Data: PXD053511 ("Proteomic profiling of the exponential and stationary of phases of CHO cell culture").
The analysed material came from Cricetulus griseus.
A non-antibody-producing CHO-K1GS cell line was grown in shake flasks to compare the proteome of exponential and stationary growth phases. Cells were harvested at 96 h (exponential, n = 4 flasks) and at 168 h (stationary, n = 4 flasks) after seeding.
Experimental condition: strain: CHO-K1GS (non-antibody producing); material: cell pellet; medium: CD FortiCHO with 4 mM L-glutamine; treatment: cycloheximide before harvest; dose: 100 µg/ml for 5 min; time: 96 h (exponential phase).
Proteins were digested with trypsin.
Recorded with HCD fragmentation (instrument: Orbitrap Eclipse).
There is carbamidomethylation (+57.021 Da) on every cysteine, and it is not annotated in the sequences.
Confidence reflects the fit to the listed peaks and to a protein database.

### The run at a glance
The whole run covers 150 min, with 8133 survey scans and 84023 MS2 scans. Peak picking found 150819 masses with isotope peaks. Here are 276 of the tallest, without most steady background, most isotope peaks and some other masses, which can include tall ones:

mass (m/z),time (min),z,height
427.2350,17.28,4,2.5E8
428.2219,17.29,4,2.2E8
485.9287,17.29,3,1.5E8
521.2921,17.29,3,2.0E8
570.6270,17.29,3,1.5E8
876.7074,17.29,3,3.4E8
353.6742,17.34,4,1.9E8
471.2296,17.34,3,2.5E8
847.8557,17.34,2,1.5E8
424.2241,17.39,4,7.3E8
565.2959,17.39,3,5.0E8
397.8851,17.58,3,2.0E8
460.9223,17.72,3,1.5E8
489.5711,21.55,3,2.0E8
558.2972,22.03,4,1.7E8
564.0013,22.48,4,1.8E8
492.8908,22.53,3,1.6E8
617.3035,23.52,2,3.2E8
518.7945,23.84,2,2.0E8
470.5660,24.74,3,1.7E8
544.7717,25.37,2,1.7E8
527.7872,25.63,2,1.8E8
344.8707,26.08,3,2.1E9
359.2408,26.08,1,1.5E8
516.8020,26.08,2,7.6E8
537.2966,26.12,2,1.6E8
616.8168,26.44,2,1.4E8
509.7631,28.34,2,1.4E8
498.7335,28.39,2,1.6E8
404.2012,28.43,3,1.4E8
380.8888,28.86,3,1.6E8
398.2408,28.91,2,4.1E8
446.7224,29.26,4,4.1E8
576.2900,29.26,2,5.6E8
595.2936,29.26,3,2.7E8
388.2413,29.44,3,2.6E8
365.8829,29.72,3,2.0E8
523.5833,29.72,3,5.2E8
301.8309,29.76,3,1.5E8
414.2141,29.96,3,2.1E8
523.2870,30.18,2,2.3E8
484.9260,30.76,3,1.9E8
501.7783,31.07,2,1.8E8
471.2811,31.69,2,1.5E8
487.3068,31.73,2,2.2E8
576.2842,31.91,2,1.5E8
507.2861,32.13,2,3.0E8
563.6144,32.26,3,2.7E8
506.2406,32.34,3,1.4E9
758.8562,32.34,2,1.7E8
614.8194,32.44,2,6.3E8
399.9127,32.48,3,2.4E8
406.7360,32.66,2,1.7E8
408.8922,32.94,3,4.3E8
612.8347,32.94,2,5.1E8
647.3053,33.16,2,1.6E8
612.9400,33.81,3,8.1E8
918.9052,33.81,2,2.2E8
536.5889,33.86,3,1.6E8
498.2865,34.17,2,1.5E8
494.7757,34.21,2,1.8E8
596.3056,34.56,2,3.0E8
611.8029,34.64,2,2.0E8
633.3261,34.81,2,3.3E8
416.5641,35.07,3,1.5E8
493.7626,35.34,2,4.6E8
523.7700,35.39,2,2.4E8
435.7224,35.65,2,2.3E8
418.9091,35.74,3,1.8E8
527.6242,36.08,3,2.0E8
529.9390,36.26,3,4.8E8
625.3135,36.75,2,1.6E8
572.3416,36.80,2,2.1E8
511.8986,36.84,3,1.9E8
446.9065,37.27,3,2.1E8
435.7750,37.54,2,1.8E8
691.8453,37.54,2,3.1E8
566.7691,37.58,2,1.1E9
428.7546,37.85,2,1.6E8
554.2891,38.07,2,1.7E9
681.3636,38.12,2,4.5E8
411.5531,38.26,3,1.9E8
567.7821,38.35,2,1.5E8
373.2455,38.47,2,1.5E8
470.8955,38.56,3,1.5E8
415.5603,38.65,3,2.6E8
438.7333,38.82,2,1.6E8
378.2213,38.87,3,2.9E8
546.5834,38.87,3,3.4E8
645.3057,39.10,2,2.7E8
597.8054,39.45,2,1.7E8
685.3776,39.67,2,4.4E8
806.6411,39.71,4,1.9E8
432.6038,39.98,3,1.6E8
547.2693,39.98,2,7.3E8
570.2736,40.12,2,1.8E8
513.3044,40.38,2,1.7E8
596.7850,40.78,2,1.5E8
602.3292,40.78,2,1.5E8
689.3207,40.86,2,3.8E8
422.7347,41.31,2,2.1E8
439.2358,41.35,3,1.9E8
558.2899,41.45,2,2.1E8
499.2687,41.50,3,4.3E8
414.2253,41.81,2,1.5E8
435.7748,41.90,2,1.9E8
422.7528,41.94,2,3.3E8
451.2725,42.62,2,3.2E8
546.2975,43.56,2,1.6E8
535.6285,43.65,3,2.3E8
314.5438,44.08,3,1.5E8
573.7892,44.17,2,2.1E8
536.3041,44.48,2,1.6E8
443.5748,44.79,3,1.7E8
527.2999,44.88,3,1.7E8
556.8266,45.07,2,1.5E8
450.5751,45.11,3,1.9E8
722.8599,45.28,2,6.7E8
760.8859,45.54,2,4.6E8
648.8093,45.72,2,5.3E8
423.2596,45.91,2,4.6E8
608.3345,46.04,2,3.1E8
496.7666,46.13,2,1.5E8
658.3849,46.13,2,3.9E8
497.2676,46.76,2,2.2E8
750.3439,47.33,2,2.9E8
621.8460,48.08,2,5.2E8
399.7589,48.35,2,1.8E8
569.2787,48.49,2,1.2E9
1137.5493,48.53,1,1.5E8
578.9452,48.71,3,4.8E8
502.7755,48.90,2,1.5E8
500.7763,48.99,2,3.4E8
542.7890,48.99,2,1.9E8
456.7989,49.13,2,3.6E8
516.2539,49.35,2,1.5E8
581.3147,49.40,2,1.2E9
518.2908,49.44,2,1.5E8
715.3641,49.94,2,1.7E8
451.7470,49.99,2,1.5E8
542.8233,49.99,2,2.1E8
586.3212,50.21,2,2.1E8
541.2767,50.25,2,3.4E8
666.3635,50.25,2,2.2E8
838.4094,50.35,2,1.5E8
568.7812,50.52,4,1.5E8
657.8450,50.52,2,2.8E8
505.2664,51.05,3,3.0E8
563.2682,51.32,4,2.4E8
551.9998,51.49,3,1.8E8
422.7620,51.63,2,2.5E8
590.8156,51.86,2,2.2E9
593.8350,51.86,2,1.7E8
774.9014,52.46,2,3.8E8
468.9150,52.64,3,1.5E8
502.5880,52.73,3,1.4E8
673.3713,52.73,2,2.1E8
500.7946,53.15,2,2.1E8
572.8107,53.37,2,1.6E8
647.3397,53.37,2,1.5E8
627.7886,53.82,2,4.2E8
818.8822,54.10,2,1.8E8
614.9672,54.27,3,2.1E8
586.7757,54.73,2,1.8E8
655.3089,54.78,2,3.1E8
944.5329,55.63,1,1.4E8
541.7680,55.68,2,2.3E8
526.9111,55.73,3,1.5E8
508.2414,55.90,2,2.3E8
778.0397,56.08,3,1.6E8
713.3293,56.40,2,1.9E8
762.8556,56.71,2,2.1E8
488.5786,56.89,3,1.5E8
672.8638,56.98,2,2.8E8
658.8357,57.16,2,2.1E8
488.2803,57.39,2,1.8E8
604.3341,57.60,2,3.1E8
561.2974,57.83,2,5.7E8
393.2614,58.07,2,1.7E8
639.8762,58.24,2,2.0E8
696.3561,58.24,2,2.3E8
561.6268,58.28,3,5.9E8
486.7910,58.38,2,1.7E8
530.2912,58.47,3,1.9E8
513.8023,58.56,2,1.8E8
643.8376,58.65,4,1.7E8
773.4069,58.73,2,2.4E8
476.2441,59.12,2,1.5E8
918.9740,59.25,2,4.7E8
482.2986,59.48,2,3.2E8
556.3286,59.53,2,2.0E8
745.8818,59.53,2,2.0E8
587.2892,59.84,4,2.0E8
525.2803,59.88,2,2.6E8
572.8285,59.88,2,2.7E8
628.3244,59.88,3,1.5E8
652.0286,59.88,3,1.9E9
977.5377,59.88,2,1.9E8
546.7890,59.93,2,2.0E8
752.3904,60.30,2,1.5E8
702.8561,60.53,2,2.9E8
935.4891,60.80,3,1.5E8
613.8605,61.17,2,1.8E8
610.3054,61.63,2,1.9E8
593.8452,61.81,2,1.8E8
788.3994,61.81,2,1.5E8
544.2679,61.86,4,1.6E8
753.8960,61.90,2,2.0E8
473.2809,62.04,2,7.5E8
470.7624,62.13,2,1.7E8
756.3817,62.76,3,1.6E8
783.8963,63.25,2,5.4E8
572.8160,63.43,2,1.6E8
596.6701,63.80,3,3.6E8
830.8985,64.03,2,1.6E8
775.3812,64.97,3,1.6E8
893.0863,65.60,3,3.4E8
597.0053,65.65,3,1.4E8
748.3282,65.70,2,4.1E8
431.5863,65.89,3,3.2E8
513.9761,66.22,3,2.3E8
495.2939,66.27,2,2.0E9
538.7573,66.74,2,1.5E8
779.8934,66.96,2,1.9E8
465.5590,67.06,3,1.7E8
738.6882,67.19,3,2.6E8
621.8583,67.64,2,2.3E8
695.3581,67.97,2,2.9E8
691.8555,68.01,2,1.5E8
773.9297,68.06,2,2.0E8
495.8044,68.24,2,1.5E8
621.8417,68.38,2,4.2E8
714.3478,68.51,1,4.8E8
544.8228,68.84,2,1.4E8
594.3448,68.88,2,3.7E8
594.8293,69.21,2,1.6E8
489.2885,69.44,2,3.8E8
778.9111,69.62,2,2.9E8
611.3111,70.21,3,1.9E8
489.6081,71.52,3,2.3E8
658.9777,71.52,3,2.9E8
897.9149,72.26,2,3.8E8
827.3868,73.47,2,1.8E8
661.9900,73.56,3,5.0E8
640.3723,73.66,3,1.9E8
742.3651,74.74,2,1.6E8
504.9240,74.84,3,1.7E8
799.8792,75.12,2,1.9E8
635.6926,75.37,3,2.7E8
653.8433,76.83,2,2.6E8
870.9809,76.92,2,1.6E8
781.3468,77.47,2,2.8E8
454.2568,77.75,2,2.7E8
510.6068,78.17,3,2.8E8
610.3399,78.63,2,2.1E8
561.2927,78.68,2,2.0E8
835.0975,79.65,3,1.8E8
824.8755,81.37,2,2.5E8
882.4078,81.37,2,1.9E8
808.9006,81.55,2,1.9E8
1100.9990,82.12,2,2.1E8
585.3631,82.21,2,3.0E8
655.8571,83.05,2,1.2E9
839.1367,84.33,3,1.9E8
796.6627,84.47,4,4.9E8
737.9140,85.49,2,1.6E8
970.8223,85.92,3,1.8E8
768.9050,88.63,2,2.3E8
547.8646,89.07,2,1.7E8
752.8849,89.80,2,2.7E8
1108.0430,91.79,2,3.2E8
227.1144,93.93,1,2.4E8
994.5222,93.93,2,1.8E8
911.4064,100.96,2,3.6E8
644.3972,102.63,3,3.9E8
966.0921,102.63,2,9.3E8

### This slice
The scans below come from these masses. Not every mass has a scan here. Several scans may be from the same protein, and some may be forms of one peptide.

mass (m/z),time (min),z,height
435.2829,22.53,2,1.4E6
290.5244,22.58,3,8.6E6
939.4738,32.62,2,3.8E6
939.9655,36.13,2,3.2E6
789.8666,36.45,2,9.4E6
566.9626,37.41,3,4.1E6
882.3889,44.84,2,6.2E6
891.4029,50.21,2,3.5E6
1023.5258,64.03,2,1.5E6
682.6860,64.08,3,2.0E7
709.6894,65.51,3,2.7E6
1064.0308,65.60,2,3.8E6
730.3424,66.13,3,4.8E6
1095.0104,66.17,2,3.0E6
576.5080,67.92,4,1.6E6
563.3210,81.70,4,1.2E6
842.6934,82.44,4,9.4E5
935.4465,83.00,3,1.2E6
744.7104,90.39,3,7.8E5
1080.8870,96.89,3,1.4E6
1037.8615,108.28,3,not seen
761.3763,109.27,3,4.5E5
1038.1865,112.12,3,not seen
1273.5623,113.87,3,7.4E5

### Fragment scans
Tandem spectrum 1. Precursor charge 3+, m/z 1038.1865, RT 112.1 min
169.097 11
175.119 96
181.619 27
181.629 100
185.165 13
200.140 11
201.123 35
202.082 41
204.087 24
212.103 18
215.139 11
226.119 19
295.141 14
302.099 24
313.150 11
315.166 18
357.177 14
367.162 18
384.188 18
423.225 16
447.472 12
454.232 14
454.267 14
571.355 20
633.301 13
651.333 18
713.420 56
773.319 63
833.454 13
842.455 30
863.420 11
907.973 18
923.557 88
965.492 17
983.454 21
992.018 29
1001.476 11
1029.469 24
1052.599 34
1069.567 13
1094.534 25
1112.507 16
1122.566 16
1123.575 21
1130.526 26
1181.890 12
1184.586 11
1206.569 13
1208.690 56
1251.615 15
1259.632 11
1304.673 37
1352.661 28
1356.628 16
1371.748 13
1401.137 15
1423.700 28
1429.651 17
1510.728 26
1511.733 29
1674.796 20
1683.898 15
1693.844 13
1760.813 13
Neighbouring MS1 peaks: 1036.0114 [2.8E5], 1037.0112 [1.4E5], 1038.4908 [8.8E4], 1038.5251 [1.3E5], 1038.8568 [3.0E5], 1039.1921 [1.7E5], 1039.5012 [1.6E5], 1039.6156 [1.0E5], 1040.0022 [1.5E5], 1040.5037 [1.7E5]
Candidate: DEGLTN(+0.98)GSILEPAMPNTYGVEPLPQEVLK (80%)
Interpreted peaks: y8 at 923.557; y6 at 713.420; y11 at 1208.690; y9 at 1052.599; y15^2 at 842.455; y18^2 at 992.018; b11 at 1130.526; b3 at 302.099; y16^2 at 907.973; b14 at 1429.651; b11-H2O at 1112.507; y15 at 1683.898; internal PQEV at 454.232; internal PNT-H2O at 295.141; internal QEV at 357.177; y15-H2O^2 at 833.454; y12 at 1371.748; internal PNT at 313.150; b10 at 1001.476

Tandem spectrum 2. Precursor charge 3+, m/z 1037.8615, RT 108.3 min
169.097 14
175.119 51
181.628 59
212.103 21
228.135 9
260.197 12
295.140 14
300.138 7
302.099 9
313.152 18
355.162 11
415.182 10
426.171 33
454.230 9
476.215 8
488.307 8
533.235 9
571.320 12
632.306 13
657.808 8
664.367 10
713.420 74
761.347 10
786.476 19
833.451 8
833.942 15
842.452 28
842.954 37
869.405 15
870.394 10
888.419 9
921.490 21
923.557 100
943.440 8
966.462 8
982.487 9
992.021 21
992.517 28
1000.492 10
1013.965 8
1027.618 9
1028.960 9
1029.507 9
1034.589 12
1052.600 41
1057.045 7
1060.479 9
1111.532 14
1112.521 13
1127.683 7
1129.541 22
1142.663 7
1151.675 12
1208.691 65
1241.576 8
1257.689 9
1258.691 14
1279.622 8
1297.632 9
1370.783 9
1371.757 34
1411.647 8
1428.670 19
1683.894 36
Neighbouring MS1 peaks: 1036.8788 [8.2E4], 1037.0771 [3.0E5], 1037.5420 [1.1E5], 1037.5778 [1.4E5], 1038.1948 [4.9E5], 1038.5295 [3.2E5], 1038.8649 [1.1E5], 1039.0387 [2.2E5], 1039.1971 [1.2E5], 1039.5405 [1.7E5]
Candidate: DEGLTNGSILEPAMPNTYGVEPLPQEVLK (99%)
Interpreted peaks: y8 at 923.557; y6 at 713.420; y11 at 1208.691; y9 at 1052.600; y15^2+i at 842.954; y15 at 1683.894; y12 at 1371.757; y15^2 at 842.452; y18^2+i at 992.517; b11 at 1129.541; internal PN at 212.103; y18^2 at 992.021; b14 at 1428.670; internal PNT at 313.152; b9-H2O at 869.405; y15-NH3^2 at 833.942; b11-H2O at 1111.532; internal PA at 169.097; internal PNT-H2O at 295.140; internal PNTYGV at 632.306; b11-NH3 at 1112.521; y9-H2O at 1034.589; y10 at 1151.675; y2 at 260.197; internal PQE at 355.162; b4 at 415.182; b10 at 1000.492; internal PLPQEV at 664.367; b9-NH3 at 870.394; b3 at 302.099; internal PNTYG at 533.235; b10-H2O at 982.487; internal PQEV at 454.230; b13 at 1297.632; b13-H2O at 1279.622; b14-NH3 at 1411.647; y4 at 488.307; internal PNTY at 476.215; y15-H2O^2 at 833.451; internal PAM at 300.138

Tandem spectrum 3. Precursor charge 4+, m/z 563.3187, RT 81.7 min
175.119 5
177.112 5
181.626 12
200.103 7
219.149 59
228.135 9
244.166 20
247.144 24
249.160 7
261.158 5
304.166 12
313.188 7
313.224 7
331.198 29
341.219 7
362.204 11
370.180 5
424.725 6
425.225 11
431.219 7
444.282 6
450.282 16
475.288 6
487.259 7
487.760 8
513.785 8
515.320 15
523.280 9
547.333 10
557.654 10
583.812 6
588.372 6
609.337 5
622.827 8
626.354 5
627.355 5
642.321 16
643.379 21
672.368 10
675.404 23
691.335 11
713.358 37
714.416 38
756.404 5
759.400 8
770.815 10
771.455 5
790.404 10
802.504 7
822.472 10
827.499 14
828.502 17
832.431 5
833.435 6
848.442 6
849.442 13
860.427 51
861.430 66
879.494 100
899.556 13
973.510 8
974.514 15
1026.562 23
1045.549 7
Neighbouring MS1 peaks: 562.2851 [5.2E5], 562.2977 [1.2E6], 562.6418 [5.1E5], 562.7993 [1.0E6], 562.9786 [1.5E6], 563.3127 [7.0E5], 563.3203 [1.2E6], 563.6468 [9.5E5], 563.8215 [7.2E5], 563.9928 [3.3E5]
Candidate: LVSRPQDALEGVILSPSLEAR (90%)
Interpreted peaks: y6 at 672.368; y7 at 759.400; b11^2 at 583.812; y1 at 175.119

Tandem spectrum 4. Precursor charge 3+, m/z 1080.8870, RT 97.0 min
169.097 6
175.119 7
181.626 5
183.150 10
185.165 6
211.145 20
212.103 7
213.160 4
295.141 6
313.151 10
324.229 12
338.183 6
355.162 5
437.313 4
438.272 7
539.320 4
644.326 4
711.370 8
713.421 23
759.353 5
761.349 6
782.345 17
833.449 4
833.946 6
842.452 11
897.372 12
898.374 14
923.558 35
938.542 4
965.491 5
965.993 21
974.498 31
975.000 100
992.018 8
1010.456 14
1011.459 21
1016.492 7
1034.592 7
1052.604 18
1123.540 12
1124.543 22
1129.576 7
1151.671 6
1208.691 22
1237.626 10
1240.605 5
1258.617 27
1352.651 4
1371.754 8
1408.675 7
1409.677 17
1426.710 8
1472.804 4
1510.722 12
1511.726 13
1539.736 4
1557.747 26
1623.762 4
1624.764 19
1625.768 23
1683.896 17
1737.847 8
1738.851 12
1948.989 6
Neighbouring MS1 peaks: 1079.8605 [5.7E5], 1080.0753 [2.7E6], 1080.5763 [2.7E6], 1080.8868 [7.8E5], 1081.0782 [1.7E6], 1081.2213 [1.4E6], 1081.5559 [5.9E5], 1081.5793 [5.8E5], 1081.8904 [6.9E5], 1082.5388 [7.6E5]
Relative to scan 2, the neutral mass is about 129.08 Da heavier. Shared peaks include scan 2's y8, y9, y10, y11, y12, y15, y15^2 and y18^2. Shifted by that mass: scan 2's b10 to 1129.576 (b11 here), b11 to 1258.617 (b12 here), b13 to 1426.710 (b14 here), b14 to 1557.747 (b15 here).
Candidate: KDEGLTN(+0.98)GSILEPAMPNTYGVEPLPQEVLK (90%)
Interpreted peaks: y8 at 923.558; b12 at 1258.617; b15 at 1557.747; y6 at 713.421; y11 at 1208.691; y9 at 1052.604; b14-NH3 at 1409.677; y15 at 1683.896; y15^2 at 842.452; internal PNT at 313.151; y12 at 1371.754; b14 at 1426.710; y18^2 at 992.018; b11 at 1129.576; b10 at 1016.492; y9-H2O at 1034.592; internal PNT-H2O at 295.141; y15-NH3^2 at 833.946; y10 at 1151.671; b7 at 759.353; b12-H2O at 1240.605; b3-H2O at 355.162; y15-H2O^2 at 833.449; y13 at 1472.804; b15-H2O at 1539.736; b6 at 644.326

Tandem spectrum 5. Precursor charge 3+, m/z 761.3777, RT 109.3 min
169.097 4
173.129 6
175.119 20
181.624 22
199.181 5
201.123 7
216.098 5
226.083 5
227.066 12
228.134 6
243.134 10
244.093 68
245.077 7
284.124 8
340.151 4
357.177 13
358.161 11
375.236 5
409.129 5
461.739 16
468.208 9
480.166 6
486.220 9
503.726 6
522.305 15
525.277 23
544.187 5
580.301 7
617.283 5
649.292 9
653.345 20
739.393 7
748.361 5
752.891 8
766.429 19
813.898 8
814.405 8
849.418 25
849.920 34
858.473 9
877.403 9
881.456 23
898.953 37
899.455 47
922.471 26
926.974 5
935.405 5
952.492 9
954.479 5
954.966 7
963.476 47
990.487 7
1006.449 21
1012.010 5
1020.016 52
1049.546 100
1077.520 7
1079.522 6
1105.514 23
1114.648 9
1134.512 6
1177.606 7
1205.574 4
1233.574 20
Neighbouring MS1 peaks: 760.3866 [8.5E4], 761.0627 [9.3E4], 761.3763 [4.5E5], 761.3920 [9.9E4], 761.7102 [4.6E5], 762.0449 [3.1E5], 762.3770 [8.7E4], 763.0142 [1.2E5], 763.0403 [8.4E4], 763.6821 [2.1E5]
Candidate: no reliable match

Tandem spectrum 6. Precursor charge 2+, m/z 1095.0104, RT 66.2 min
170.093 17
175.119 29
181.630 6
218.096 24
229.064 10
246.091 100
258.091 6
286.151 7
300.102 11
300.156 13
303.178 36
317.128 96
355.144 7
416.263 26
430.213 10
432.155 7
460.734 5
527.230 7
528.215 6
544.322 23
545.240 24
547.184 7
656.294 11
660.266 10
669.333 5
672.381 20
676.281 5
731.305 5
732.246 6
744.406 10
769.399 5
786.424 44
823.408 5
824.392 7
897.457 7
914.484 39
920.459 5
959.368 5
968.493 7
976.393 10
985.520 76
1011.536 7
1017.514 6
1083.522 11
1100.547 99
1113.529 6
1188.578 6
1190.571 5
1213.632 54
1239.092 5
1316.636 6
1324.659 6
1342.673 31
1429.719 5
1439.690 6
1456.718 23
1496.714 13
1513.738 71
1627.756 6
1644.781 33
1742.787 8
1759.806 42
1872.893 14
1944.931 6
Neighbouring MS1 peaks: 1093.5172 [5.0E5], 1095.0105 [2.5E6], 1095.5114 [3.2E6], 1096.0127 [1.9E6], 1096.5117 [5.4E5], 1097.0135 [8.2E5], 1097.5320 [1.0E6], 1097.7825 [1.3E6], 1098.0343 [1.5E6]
Candidate: NMALDMGNEIDAQNQQIQR (99%)
Interpreted peaks: b2 at 246.091; y9 at 1100.547; b3 at 317.128; y8 at 985.520; y13 at 1513.738; y10 at 1213.632; y6 at 786.424; y15 at 1759.806; y7 at 914.484; y2 at 303.178; y14 at 1644.781; y11 at 1342.673; y1 at 175.119; y3 at 416.263; b5 at 545.240; a2 at 218.096; y12 at 1456.718; y4 at 544.322; y5 at 672.381; y16 at 1872.893; y13-NH3 at 1496.714; internal ALD at 300.156; y9-NH3 at 1083.522; b3-NH3 at 300.102; b4 at 430.213; b2-NH3 at 229.064; b9 at 976.393; y15-NH3 at 1742.787; y8-NH3 at 968.493; b5-H2O at 527.230; internal MGNE at 432.155; y7-NH3 at 897.457; y2-NH3 at 286.151; b5-NH3 at 528.215; y11-H2O at 1324.659; y12-NH3 at 1439.690; y14-NH3 at 1627.756; b9-NH3 at 959.368; y6-NH3 at 769.399; b6 at 676.281

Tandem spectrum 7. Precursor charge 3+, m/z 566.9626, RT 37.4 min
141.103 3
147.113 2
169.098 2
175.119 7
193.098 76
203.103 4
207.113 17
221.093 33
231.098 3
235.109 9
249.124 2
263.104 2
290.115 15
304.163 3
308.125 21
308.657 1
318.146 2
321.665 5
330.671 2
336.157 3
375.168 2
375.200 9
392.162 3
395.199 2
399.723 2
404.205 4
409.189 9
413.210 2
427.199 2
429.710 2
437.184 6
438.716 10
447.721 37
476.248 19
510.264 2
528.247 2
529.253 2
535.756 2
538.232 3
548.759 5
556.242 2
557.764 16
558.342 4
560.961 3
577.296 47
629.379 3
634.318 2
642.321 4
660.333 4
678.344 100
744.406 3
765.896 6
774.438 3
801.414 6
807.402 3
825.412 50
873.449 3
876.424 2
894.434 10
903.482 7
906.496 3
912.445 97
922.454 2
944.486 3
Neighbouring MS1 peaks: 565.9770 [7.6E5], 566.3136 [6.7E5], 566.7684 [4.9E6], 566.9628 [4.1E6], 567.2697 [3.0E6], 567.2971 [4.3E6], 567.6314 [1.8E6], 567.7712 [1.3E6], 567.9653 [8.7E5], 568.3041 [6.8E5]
Candidate: no peptide assigned
Seems to contain ions of: GYSFTTTAER, charge 2, m/z 566.77; its peaks: y1 at 175.119; b2 at 221.093; y2 at 304.163; b3 at 308.125; y3 at 375.200; y4 at 476.248; b5 at 556.242; y5 at 577.296; y6 at 678.344; y7 at 825.412; y8 at 912.445

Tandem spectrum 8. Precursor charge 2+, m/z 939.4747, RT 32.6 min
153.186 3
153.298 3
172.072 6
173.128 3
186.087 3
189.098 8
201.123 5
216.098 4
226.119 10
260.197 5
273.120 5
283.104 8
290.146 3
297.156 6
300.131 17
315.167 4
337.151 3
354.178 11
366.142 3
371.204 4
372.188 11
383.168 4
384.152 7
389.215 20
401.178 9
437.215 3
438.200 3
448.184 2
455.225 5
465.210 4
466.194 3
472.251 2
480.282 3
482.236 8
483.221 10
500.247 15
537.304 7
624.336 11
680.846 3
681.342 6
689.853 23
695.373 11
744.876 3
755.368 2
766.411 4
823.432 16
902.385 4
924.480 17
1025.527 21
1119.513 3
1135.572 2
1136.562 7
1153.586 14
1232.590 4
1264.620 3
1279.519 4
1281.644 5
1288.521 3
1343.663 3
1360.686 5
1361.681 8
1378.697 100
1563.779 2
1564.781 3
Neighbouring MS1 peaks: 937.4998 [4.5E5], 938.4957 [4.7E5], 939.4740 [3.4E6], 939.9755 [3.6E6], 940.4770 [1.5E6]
Candidate: VTNGQPQQTTGAASGGYIK (99%)
Interpreted peaks: y14 at 1378.697; y14^2 at 689.853; y11 at 1025.527; internal NGQ at 300.131; y10 at 924.480; y9 at 823.432; b5 at 500.247; y12 at 1153.586; b4-H2O at 354.178; b4 at 372.188; y7 at 695.373; y6 at 624.336; internal QP at 226.119; b5-NH3 at 483.221; internal TNGQ at 401.178; b5-H2O at 482.236; y14-NH3 at 1361.681; y12-NH3 at 1136.562; y5 at 537.304; b3-H2O at 297.156; internal NG at 172.072; y14-NH3^2 at 681.342; y2 at 260.197; y14-H2O at 1360.686; internal PQQT at 455.225; b2 at 201.123; y13 at 1281.644; internal TNG at 273.120; y8 at 766.411; b3 at 315.167; internal TN at 216.098; a2 at 173.128; y16+i at 1564.781; y14-H2O^2 at 680.846; y15-H2O^2 at 744.876; y4 at 480.282; internal GQ at 186.087; y13-NH3 at 1264.620; a5 at 472.251; y12-H2O at 1135.572; y16 at 1563.779

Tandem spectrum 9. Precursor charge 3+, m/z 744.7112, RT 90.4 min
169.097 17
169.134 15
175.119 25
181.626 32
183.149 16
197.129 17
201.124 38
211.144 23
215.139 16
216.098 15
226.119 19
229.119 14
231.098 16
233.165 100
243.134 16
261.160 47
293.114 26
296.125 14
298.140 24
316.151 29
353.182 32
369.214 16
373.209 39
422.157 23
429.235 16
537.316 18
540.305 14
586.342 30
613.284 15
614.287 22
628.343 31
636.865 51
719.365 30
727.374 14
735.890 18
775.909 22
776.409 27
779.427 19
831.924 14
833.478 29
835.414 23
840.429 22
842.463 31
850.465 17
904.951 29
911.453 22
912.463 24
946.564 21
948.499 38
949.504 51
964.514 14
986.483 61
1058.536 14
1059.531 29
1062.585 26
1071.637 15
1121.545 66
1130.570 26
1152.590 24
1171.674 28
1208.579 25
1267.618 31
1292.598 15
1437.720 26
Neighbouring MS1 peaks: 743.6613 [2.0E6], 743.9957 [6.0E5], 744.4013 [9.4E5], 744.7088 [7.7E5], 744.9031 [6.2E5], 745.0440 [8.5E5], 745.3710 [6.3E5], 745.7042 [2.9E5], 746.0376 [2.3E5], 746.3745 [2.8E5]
Candidate: FLYEELGLDSTNAFEDLKK (99%)
Interpreted peaks: a2 at 233.165; y17^2 at 986.483; b2 at 261.160; y11 at 1267.618; y13^2 at 719.365; y16^2 at 904.951; internal LDS at 316.151; y14^2+i at 776.409; y13 at 1437.720; internal LDS-H2O at 298.140; y10 at 1152.590; internal YEE at 422.157; y14^2 at 775.909; y15^2 at 840.429; y6 at 779.427; y7 at 850.465; y8 at 964.514; y15-NH3^2 at 831.924

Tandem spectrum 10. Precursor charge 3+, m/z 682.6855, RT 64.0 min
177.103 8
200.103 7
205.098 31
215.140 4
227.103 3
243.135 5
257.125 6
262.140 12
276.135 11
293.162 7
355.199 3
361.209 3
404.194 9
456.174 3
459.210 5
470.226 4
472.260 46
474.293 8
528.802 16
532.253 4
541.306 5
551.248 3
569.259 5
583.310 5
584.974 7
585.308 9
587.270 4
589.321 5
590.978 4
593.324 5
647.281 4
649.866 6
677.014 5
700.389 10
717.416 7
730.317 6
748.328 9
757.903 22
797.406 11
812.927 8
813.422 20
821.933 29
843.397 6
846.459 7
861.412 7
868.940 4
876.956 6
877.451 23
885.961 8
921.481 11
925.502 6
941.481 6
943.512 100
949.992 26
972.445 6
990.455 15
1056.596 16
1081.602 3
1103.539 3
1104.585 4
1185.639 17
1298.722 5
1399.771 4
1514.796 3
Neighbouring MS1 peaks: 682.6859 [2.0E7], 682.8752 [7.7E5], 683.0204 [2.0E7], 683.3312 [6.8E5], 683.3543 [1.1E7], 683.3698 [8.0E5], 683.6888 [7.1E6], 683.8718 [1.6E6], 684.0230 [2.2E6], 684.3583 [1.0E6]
Candidate: FGAQQDTIEIPEKDLVDK (99%)
Interpreted peaks: y8 at 943.512; y8^2 at 472.260; b2 at 205.098; y14^2 at 821.933; y17^2 at 949.992; y15-NH3^2 at 877.451; y13^2 at 757.903; y14-NH3^2 at 813.422; y10 at 1185.639; y9^2 at 528.802; y9 at 1056.596; b9 at 990.455; y2 at 262.140; y16^2 at 921.481; b3 at 276.135; y12^2 at 700.389; b7 at 748.328; b4 at 404.194; y15^2 at 885.961; y4 at 474.293; y14-H2O^2 at 812.927; a2 at 177.103; b8 at 861.412; y6 at 717.416; internal AQ at 200.103; y7 at 846.459; y15-H2O^2 at 876.956; b9-H2O at 972.445; b8-H2O at 843.397; y8-H2O at 925.502; internal QQ at 257.125; y11^2 at 649.866; b7-H2O at 730.317; y10^2 at 593.324; internal DTIE at 459.210; y5 at 589.321; precursor-NH3^3 at 677.014; y11 at 1298.722; internal PEKDL at 583.310; internal IE at 243.135; b6 at 647.281; internal TI at 215.140; b5 at 532.253; internal PEKD at 470.226; y15^3 at 590.978; y12 at 1399.771; y13 at 1514.796; y3 at 361.209; internal PEK at 355.199; b10 at 1103.539; internal PE at 227.103

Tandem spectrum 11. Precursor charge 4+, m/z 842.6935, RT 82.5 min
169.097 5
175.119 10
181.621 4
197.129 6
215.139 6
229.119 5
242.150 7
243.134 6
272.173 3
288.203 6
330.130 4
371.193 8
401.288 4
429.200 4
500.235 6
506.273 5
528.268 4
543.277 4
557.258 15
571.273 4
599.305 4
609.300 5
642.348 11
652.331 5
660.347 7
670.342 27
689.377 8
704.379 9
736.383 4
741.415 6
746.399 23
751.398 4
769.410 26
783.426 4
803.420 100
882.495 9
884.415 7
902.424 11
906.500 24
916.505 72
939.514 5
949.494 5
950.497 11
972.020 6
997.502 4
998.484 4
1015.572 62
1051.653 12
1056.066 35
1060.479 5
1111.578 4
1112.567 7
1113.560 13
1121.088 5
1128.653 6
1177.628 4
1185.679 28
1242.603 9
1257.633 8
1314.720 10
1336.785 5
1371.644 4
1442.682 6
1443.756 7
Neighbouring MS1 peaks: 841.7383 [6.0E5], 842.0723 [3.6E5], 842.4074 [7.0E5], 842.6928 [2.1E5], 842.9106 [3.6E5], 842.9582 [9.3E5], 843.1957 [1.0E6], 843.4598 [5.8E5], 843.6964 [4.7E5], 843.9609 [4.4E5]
Candidate: KDEGLTNGSILEPAMPNTYGVEPLPQEVLKK (60%)
Interpreted peaks: y19^2 at 1056.066; y16^2 at 906.500; y9 at 1051.653; b9 at 902.424; y19^3 at 704.379; b12 at 1257.633; b9-H2O at 884.415; y17^2 at 972.020; y13-H2O^2 at 741.415; y12 at 1336.785; b5 at 543.277; b10-H2O at 997.502; b10-NH3 at 998.484

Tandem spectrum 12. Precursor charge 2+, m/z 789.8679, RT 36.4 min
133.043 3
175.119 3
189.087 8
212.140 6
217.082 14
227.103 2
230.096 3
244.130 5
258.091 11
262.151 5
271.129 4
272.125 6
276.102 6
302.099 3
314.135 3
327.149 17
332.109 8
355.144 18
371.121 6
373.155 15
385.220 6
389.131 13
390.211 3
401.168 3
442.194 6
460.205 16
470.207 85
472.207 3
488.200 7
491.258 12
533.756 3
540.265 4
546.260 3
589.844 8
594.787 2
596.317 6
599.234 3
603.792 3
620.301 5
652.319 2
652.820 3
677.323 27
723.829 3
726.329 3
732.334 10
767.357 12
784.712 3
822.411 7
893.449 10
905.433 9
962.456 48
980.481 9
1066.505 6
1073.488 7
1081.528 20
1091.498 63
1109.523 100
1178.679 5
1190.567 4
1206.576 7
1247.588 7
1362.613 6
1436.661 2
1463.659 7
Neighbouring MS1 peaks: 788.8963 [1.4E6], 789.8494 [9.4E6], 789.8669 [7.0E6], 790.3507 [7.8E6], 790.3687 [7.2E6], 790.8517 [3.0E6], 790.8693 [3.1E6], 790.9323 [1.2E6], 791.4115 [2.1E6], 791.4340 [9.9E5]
Candidate: VERPNPEASEPPCP (99%)
Interpreted peaks: b10 at 1109.523; y4 at 470.207; a10 at 1081.528; y3-H2O at 355.144; y3 at 373.155; y2-H2O at 258.091; b8 at 893.449; b13^2 at 732.334; b9 at 980.481; b11 at 1206.576; b13 at 1463.659; b7 at 822.411; b3 at 385.220; b5 at 596.317; y2 at 276.102; b10-H2O^2 at 546.260; b12^2+i at 652.820; b11^2 at 603.792; internal SEP at 314.135; immonium C(cam) at 133.043; b12^2 at 652.319; b11-H2O^2 at 594.787; internal PE at 227.103
Probable co-eluting peptide: SEDGVEGDLGETQSR, charge 2, m/z 789.85; its peaks: y1 at 175.119; b2 at 217.082; y2 at 262.151; b3 at 332.109; b4 at 389.131; y3 at 390.211; b5 at 488.200; y4 at 491.258; y5 at 620.301; y6 at 677.323; y8 at 905.433; y9 at 962.456; y10 at 1091.498; y11 at 1190.567; y12 at 1247.588; y13 at 1362.613

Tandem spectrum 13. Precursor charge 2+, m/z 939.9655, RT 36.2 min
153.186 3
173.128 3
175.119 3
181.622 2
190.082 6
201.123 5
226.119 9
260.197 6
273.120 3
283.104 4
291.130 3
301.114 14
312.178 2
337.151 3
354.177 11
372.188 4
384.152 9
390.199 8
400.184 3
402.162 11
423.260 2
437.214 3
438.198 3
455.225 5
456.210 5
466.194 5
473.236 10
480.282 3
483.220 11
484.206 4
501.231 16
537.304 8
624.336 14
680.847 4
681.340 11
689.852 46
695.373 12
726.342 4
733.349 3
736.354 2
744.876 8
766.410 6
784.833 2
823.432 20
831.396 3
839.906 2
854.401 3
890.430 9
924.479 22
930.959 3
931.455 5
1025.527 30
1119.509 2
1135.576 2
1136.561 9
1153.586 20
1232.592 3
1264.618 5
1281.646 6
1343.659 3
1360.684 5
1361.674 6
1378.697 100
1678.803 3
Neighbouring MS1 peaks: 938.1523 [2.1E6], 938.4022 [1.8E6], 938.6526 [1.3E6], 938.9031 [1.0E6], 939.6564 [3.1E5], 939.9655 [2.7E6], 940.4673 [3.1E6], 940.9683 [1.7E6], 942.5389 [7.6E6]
Relative to scan 8, the neutral mass is about 0.98 Da heavier. Recurring here: that scan's y8, y9, y10, y11, y12, y13, y14 and y14^2. Moved by the same mass: scan 8's b5 to 501.231.
Candidate: VTN(+0.98)GQPQQTTGAASGGYIK (70%); else VTNGQ(+0.98)PQQTTGAASGGYIK (25%)
Interpreted peaks for the leading candidate: y14 at 1378.697; y14^2 at 689.852; y11 at 1025.527; y10 at 924.479; y9 at 823.432; y12 at 1153.586; b5 at 501.231; y6 at 624.336; internal N(+0.98)GQ at 301.114; y7 at 695.373; b5-H2O at 483.220; internal QPQ at 354.177; internal TN(+0.98)GQ at 402.162; y14-NH3^2 at 681.340; a5 at 473.236; internal QP at 226.119; y12-NH3 at 1136.561; y18^2 at 890.430; y15-H2O^2 at 744.876; y5 at 537.304; y8 at 766.410; y2 at 260.197; y14-NH3 at 1361.674; y13 at 1281.646; internal PQQT at 455.225; precursor-NH3^2 at 931.455; b2 at 201.123; y14-H2O at 1360.684; y13-NH3 at 1264.618; b5-NH3 at 484.206; y14-H2O^2 at 680.847; b7 at 726.342; internal ASGG at 273.120; y4 at 480.282; a2 at 173.128; b8 at 854.401; y17 at 1678.803; y17-NH3^2 at 831.396; precursor-H2O^2 at 930.959; y12-H2O at 1135.576; y3 at 423.260; y17^2 at 839.906

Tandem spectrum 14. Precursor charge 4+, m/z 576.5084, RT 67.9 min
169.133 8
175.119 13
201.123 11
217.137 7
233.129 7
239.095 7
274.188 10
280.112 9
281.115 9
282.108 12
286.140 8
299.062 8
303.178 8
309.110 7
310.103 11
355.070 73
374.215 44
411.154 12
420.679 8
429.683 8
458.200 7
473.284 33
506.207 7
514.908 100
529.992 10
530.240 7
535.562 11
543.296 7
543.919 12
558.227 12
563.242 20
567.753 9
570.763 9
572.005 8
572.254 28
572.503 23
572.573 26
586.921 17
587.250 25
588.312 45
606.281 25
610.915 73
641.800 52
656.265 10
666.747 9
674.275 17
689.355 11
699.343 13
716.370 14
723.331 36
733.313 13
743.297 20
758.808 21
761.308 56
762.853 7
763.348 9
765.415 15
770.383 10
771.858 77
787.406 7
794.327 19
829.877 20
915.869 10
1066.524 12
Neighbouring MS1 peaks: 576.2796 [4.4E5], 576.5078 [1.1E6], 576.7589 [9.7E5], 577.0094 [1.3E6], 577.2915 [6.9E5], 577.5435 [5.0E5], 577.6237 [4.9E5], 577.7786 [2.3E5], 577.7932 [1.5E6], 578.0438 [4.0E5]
Candidate: not identified

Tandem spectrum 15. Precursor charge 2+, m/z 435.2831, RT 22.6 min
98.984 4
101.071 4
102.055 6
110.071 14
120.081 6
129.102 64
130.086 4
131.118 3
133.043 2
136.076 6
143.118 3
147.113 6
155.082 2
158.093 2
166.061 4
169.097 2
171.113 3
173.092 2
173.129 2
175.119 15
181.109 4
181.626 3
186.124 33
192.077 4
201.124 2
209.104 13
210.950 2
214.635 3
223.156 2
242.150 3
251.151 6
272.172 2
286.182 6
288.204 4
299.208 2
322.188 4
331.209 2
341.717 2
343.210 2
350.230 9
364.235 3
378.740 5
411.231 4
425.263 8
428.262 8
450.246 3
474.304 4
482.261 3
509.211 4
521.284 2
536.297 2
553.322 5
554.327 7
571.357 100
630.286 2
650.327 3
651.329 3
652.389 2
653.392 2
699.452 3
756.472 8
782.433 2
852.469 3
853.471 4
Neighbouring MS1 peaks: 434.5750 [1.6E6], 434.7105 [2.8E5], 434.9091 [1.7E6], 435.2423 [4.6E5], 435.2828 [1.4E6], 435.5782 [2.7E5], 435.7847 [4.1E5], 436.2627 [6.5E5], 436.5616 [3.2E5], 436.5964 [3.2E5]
Candidate: LGKPSLVR (99%)
Interpreted peaks: y5 at 571.357; y1 at 175.119; y6^2 at 350.230; y7 at 756.472; y5-NH3 at 554.327; y5^2 at 286.182; y7^2 at 378.740; y4 at 474.304; a2 at 143.118; b5^2 at 242.150; b2 at 171.113; y6 at 699.452; y6-NH3^2 at 341.717; b3 at 299.208; y1-NH3 at 158.093
Probable co-eluting peptide: AHLQAEVQHLR, charge 3, m/z 434.57; its peaks: b2 at 209.104; y2 at 288.204; b3 at 322.188; y3 at 425.263; b4 at 450.246; b5 at 521.284; y4 at 553.322; b6 at 650.327; y5 at 652.389; y7 at 852.469

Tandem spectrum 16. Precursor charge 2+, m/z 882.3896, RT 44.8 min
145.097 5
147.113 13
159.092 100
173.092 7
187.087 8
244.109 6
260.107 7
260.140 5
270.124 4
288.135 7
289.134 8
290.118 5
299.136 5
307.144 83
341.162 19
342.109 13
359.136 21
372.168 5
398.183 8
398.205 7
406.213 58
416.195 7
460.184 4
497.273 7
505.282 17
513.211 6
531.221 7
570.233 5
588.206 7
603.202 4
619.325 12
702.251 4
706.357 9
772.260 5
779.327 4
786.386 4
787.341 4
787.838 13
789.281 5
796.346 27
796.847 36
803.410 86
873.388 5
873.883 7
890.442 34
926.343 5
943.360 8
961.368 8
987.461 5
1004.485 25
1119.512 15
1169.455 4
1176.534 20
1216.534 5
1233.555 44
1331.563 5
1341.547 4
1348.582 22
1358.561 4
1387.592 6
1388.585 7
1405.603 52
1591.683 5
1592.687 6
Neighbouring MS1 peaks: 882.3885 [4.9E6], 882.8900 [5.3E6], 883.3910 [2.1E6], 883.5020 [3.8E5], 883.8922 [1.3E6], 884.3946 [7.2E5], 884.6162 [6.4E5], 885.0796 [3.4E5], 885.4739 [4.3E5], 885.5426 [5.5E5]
Candidate: ATWGDGGDNSPSNVVCK (99%)
Interpreted peaks: immonium W at 159.092; y7 at 803.410; y2 at 307.144; y3 at 406.213; y14 at 1405.603; y12 at 1233.555; y15^2+i at 796.847; y8 at 890.442; y15^2 at 796.346; y9 at 1004.485; y13 at 1348.582; internal WGD at 359.136; y11 at 1176.534; b3-H2O at 341.162; y4 at 505.282; y10 at 1119.512; y15-NH3^2 at 787.838; y1 at 147.113; y5 at 619.325; y6 at 706.357; b4-H2O at 398.183; y2-H2O at 289.134; b10 at 961.368; b10-H2O at 943.360; y14-NH3 at 1388.585; precursor-NH3^2 at 873.883; b5 at 531.221; internal PSNV at 398.205; internal PSNVV at 497.273; internal VC at 260.107; internal TW at 288.135; b4 at 416.195; b2 at 173.092; internal WG at 244.109; b5-H2O at 513.211; y14-H2O at 1387.592; y15+i at 1592.687; internal TW-CO at 260.140; internal NSP at 299.136; b6-H2O at 570.233; precursor-H2O^2 at 873.388; y12-NH3 at 1216.534; y13-NH3 at 1331.563; a2 at 145.097; y9-NH3 at 987.461; y2-NH3 at 290.118; y15 at 1591.683; internal TW-H2O at 270.124; internal TWGD at 460.184; y7-NH3 at 786.386; b14 at 1358.561; y15-H2O^2 at 787.341; b14-NH3 at 1341.547

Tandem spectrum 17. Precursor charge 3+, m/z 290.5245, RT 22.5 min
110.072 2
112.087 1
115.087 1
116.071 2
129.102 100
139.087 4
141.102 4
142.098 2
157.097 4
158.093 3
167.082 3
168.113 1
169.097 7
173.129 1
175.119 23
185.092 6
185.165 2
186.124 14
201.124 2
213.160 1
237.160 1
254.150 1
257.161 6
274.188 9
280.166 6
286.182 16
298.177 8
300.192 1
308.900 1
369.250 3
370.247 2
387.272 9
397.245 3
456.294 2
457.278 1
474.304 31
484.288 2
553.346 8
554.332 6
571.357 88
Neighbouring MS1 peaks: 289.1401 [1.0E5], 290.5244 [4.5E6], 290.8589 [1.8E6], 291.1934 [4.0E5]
Same neutral mass as scan 15, in a different charge state and at about the same time. The peaks in common include that scan's y1, y4, y5 and y5^2.
Candidate: LGKPSLVR (99%)
Interpreted peaks: y5 at 571.357; y4 at 474.304; y1 at 175.119; y5^2 at 286.182; internal GK at 186.124; y3 at 387.272; y2 at 274.188; internal PSL at 298.177; y5-H2O at 553.346; internal PSL-H2O at 280.166; y2-NH3 at 257.161; internal PS at 185.092; y5-NH3 at 554.332; b3-H2O^2 at 141.102; internal PS-CO at 157.097; y1-NH3 at 158.093; internal PSLV at 397.245; internal PS-H2O at 167.082; y4-H2O at 456.294; internal SL at 201.124; y3-NH3 at 370.247; internal LV-CO at 185.165; internal LV at 213.160; y4-NH3 at 457.278; immonium R-NH3 at 112.087; internal SL-CO at 173.129; internal SLV at 300.192

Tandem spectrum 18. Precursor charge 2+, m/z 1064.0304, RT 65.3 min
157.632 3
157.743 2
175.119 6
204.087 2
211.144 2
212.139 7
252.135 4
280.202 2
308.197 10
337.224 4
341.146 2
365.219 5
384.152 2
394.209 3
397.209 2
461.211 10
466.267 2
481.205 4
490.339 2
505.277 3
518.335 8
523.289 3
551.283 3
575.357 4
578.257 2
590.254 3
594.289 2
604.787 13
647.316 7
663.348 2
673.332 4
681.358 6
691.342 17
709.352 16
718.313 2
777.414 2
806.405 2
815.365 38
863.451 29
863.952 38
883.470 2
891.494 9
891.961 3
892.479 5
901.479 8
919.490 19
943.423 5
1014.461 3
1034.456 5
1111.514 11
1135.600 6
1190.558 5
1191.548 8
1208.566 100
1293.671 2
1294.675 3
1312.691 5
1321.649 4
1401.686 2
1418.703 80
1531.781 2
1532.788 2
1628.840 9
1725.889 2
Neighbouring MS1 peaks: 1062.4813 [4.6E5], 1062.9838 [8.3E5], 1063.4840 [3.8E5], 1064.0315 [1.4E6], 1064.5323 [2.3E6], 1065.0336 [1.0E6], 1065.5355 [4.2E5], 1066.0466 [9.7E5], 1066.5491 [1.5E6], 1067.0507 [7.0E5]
Candidate: GEGTGPPLPLPPAQPGAEGGGDR (99%)
Interpreted peaks: y13 at 1208.566; y15 at 1418.703; y9 at 815.365; y18^2+i at 863.952; y18^2 at 863.451; b10 at 919.490; b8-H2O at 691.342; b8 at 709.352; y13^2 at 604.787; y12 at 1111.514; internal PPL at 308.197; y5 at 461.211; y17 at 1628.840; a10 at 891.494; b10-H2O at 901.479; y13-NH3 at 1191.548; internal PPLPL at 518.335; a8 at 681.358; y1 at 175.119; b14 at 1312.691; y10 at 943.423; internal GPPL at 365.219; y13-H2O at 1190.558; b6-H2O at 481.205; internal GPP at 252.135; y14 at 1321.649; b14-H2O at 1294.675; y11 at 1014.461; y19^2 at 891.961; y6 at 590.254; internal PPAQ at 394.209; y16+i at 1532.788; b9 at 806.405; y16 at 1531.781; y8 at 718.313; y18 at 1725.889; y15-NH3 at 1401.686; b5-H2O at 384.152; internal PL at 211.144; b7-H2O at 578.257

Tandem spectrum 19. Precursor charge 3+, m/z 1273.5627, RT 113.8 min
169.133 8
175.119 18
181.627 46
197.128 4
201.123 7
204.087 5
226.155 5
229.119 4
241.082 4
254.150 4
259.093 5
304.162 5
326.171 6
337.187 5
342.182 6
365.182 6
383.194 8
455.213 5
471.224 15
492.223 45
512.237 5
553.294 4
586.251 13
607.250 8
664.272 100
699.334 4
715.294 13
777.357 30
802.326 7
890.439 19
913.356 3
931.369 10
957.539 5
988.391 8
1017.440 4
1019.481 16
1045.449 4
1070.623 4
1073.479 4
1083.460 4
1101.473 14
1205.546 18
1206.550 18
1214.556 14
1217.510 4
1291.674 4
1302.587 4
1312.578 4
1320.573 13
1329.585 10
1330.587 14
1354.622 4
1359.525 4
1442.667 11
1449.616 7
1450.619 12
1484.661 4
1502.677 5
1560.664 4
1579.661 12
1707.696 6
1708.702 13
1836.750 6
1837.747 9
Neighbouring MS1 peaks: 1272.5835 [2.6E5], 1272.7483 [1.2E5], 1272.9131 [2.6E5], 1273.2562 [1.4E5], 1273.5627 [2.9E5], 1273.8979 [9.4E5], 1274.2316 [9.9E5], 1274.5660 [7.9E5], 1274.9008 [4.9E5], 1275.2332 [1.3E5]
Candidate: DLPPFEDESEGLLGTEGPVEEEEDGEELIGDGMER (99%)
Interpreted peaks: y6 at 664.272; y4 at 492.223; y7 at 777.357; y8 at 890.439; y11+i at 1206.550; y1 at 175.119; y11 at 1205.546; y9 at 1019.481; internal PPFE at 471.224; y25^2 at 1330.587; internal PPFEDE at 715.294; y12 at 1320.573; internal PPFED at 586.251; y13+i at 1450.619; b13 at 1442.667; b12 at 1329.585; y16+i at 1837.747; y5 at 607.250; internal PV-CO at 169.133; internal EGPV at 383.194; a2 at 201.123; y13 at 1449.616; internal PPF at 342.182; y16 at 1836.750; y15 at 1707.696; b3 at 326.171; internal EE at 259.093; y2 at 304.162; internal PVEE at 455.213; internal EE-H2O at 241.082; y19^2 at 1045.449; internal GPV at 254.150; y29^2 at 1560.664; b6 at 699.334; b2 at 229.119; internal PV at 197.128

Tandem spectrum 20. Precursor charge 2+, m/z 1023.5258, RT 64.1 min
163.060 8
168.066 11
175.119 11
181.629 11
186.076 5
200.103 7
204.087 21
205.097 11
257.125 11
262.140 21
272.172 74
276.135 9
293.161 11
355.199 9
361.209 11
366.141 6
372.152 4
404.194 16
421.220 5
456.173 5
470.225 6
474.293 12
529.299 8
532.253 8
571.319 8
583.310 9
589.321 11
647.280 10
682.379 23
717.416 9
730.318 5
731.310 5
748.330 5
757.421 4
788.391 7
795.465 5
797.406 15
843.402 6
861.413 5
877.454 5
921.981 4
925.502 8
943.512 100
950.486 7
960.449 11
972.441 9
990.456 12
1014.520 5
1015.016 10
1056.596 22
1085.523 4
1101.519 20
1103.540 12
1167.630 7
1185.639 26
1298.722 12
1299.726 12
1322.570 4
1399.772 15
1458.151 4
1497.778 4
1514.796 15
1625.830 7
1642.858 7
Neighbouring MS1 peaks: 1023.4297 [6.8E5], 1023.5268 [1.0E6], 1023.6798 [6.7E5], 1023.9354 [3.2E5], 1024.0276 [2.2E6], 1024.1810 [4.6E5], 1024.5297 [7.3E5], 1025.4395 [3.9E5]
Same neutral mass as scan 10, at another charge and at about the same time. The peaks in common include scan 10's y5, y6, y8, y9, y10, y11, y12 and y13.
Candidate: FGAQQDTIEIPEKDLVDK (99%)
Interpreted peaks: y8 at 943.512; y10 at 1185.639; internal PEKDLV at 682.379; y9 at 1056.596; y2 at 262.140; b4 at 404.194; y12 at 1399.772; y13 at 1514.796; b9 at 990.456; b10 at 1103.540; y11+i at 1299.726; y11 at 1298.722; y4 at 474.293; y5 at 589.321; b2 at 205.097; internal QQ at 257.125; y3 at 361.209; b6 at 647.280; precursor-NH3^2 at 1015.016; internal PEKDL at 583.310; y6 at 717.416; b3 at 276.135; internal PEK at 355.199; b9-H2O at 972.441; b5 at 532.253; y8-H2O at 925.502; internal AQ at 200.103; y14 at 1642.858; y14-NH3 at 1625.830; y10-H2O at 1167.630; internal PEKD at 470.225; b8-H2O at 843.402; y15-NH3^2 at 877.454; b7-H2O at 730.318; b7 at 748.330; b8 at 861.413; precursor-H2O^2 at 1014.520; b10-H2O at 1085.523; internal QQD at 372.152; y13-NH3 at 1497.778

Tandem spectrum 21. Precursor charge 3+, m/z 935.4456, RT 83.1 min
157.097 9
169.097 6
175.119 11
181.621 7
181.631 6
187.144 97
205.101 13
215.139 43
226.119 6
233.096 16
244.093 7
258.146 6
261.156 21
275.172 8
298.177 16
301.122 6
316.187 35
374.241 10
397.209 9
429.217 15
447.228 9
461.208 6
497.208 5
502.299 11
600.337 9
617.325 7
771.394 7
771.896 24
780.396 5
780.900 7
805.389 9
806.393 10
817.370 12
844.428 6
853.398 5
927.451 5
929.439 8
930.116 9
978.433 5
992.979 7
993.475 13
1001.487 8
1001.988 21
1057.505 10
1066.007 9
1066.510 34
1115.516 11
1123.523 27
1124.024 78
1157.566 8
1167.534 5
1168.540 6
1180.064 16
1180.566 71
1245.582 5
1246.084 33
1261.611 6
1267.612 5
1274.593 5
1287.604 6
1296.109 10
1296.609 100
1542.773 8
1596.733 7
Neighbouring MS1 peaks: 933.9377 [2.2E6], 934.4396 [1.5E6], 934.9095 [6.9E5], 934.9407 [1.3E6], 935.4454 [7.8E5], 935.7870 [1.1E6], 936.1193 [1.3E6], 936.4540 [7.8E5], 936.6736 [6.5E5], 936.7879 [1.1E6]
Candidate: no reliable match

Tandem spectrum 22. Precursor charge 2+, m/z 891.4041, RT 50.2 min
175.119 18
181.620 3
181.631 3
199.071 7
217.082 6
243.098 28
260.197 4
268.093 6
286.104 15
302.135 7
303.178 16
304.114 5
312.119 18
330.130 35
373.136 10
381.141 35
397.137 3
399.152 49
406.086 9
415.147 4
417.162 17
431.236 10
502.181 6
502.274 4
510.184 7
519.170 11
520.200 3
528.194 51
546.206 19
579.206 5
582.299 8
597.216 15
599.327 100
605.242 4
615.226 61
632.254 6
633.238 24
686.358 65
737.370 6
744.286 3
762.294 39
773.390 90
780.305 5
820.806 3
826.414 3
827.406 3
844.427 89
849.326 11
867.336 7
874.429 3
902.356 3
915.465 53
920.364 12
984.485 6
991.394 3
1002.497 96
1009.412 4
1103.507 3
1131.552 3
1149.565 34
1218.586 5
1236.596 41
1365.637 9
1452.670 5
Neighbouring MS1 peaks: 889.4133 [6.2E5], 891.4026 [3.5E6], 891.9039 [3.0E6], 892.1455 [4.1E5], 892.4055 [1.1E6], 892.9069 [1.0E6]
Candidate: (+42.01)-AESSESFSAASSPAQQR (99%)
Interpreted peaks: y5 at 599.327; y10 at 1002.497; y7 at 773.390; y8 at 844.427; y6 at 686.358; b6-H2O at 615.226; y9 at 915.465; b5-H2O at 528.194; b4-H2O at 399.152; y12 at 1236.596; b7-H2O at 762.294; b3 at 330.130; y11 at 1149.565; b2 at 243.098; b6 at 633.238; b5 at 546.206; y1 at 175.119; b3-H2O at 312.119; b4 at 417.162; y2 at 303.178; internal ESS-H2O at 286.104; b9-H2O at 920.364; b8-H2O at 849.326; y3 at 431.236; y13 at 1365.637; y5-NH3 at 582.299; internal ES-H2O at 199.071; a3 at 302.135; b8 at 867.336; y10-H2O at 984.485; internal ES at 217.082; internal ESS at 304.114; y12-H2O at 1218.586; b7 at 780.305; y14 at 1452.670; y4 at 502.274; b10 at 1009.412; a6 at 605.242; y11-H2O at 1131.552; y8-H2O at 826.414; b10-H2O at 991.394; y8-NH3 at 827.406

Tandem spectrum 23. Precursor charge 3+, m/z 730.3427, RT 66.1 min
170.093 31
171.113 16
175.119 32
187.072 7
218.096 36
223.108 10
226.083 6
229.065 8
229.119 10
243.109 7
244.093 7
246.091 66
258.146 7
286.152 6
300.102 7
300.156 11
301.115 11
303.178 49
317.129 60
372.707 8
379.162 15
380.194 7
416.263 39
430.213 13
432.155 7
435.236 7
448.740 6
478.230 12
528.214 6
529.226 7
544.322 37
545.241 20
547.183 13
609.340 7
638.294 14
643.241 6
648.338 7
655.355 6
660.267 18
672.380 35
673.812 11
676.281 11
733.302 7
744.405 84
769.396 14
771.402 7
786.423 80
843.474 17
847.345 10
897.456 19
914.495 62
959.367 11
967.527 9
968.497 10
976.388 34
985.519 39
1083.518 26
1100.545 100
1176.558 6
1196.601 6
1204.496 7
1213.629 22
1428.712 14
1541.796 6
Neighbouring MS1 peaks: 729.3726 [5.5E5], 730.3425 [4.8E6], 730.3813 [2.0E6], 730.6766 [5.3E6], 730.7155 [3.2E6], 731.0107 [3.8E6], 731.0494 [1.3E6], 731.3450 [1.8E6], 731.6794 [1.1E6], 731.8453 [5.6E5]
The same neutral mass as scan 6, at another charge and at about the same time. Recurring here: that scan's y2, y3, y4, y5, y6, y8, y9 and y10.
Candidate: NMALDMGNEIDAQNQQIQR (99%)
Interpreted peaks: y9 at 1100.545; y6 at 786.423; b2 at 246.091; b3 at 317.129; y2 at 303.178; y8 at 985.519; y3 at 416.263; y4 at 544.322; a2 at 218.096; y5 at 672.380; b9 at 976.388; y1 at 175.119; y9-NH3 at 1083.518; y10 at 1213.629; b5 at 545.241; y7-NH3 at 897.456; y6-NH3 at 769.396; b4 at 430.213; b6 at 676.281; b9-NH3 at 959.367; internal GNE at 301.115; internal ALD at 300.156; b8 at 847.345; y8-NH3 at 968.497; internal LD at 229.119; b2-NH3 at 229.065; internal QN at 243.109; internal DA at 187.072; internal NE at 244.093; b3-NH3 at 300.102; b7 at 733.302; b11 at 1204.496; internal MGNE at 432.155; b5-NH3 at 528.214; y5-NH3 at 655.355; y10-NH3 at 1196.601; y2-NH3 at 286.152; internal NE-H2O at 226.083

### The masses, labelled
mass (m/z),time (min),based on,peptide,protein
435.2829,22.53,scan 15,LGKPSLVR,ATPase family AAA domain-containing protein 3A (G3I432)
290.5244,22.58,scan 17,LGKPSLVR,ATPase family AAA domain-containing protein 3A (G3I432)
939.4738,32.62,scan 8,VTNGQPQQTTGAASGGYIK,Synaptosomal-associated protein (A0A8C2N1W2)
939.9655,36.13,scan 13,VTN(+0.98)GQPQQTTGAASGGYIK (site uncertain),Synaptosomal-associated protein (A0A8C2N1W2)
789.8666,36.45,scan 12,VERPNPEASEPPCP,ATPase family AAA domain-containing protein 3A (G3I432)
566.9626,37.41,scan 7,unassigned,-
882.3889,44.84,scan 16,ATWGDGGDNSPSNVVCK,Synaptosomal-associated protein (A0A8C2N1W2)
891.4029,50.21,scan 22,(+42.01)-AESSESFSAASSPAQQR,Mcm2
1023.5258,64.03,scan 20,FGAQQDTIEIPEKDLVDK,Mcm2
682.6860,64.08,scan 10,FGAQQDTIEIPEKDLVDK,Mcm2
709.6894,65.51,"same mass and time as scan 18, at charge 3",GEGTGPPLPLPPAQPGAEGGGDR,ATPase family AAA domain-containing protein 3A (G3I432)
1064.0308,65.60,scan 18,GEGTGPPLPLPPAQPGAEGGGDR,ATPase family AAA domain-containing protein 3A (G3I432)
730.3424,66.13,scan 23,NMALDMGNEIDAQNQQIQR,Synaptosomal-associated protein (A0A8C2N1W2)
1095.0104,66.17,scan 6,NMALDMGNEIDAQNQQIQR,Synaptosomal-associated protein (A0A8C2N1W2)
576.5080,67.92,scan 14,unassigned,-
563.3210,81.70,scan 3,LVSRPQDALEGVILSPSLEAR,ATPase family AAA domain-containing protein 3A (G3I432)
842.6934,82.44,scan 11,KDEGLTNGSILEPAMPNTYGVEPLPQEVLKK (uncertain),"Mcm2, if the peptide is right"
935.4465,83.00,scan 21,unassigned,-
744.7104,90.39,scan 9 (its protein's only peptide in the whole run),FLYEELGLDSTNAFEDLKK,Prepl (rests on one peptide)
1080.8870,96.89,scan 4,KDEGLTN(+0.98)GSILEPAMPNTYGVEPLPQEVLK,Mcm2
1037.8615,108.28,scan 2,DEGLTNGSILEPAMPNTYGVEPLPQEVLK,Mcm2
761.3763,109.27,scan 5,unassigned,-
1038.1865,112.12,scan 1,DEGLTN(+0.98)GSILEPAMPNTYGVEPLPQEVLK (uncertain),"Mcm2, if the peptide is right"
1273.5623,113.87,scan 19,DLPPFEDESEGLLGTEGPVEEEEDGEELIGDGMER,Mcm2

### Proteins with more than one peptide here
- Scans 2, 4, 10, 19, 20 and 22: 5 peptides of DNA replication licensing factor MCM2 (Mcm2, G3H7V9). These scans cover residues 2-18, 46-80, 693-722 and 852-869 of its 905 residues. Scans 1 and 11 may belong here too.
- Scans 3, 12, 15, 17 and 18: 4 peptides of ATPase family AAA domain-containing protein 3A (LOC100772005, G3I432). These scans cover residues 13-35, 279-286, 307-327 and 574-587 of its 587 residues.
- Scans 6, 8, 13, 16 and 23: 3 peptides of Synaptosomal-associated protein (A0A8C2N1W2). These scans cover residues 112-128, 133-151 and 178-196 of its 221 residues.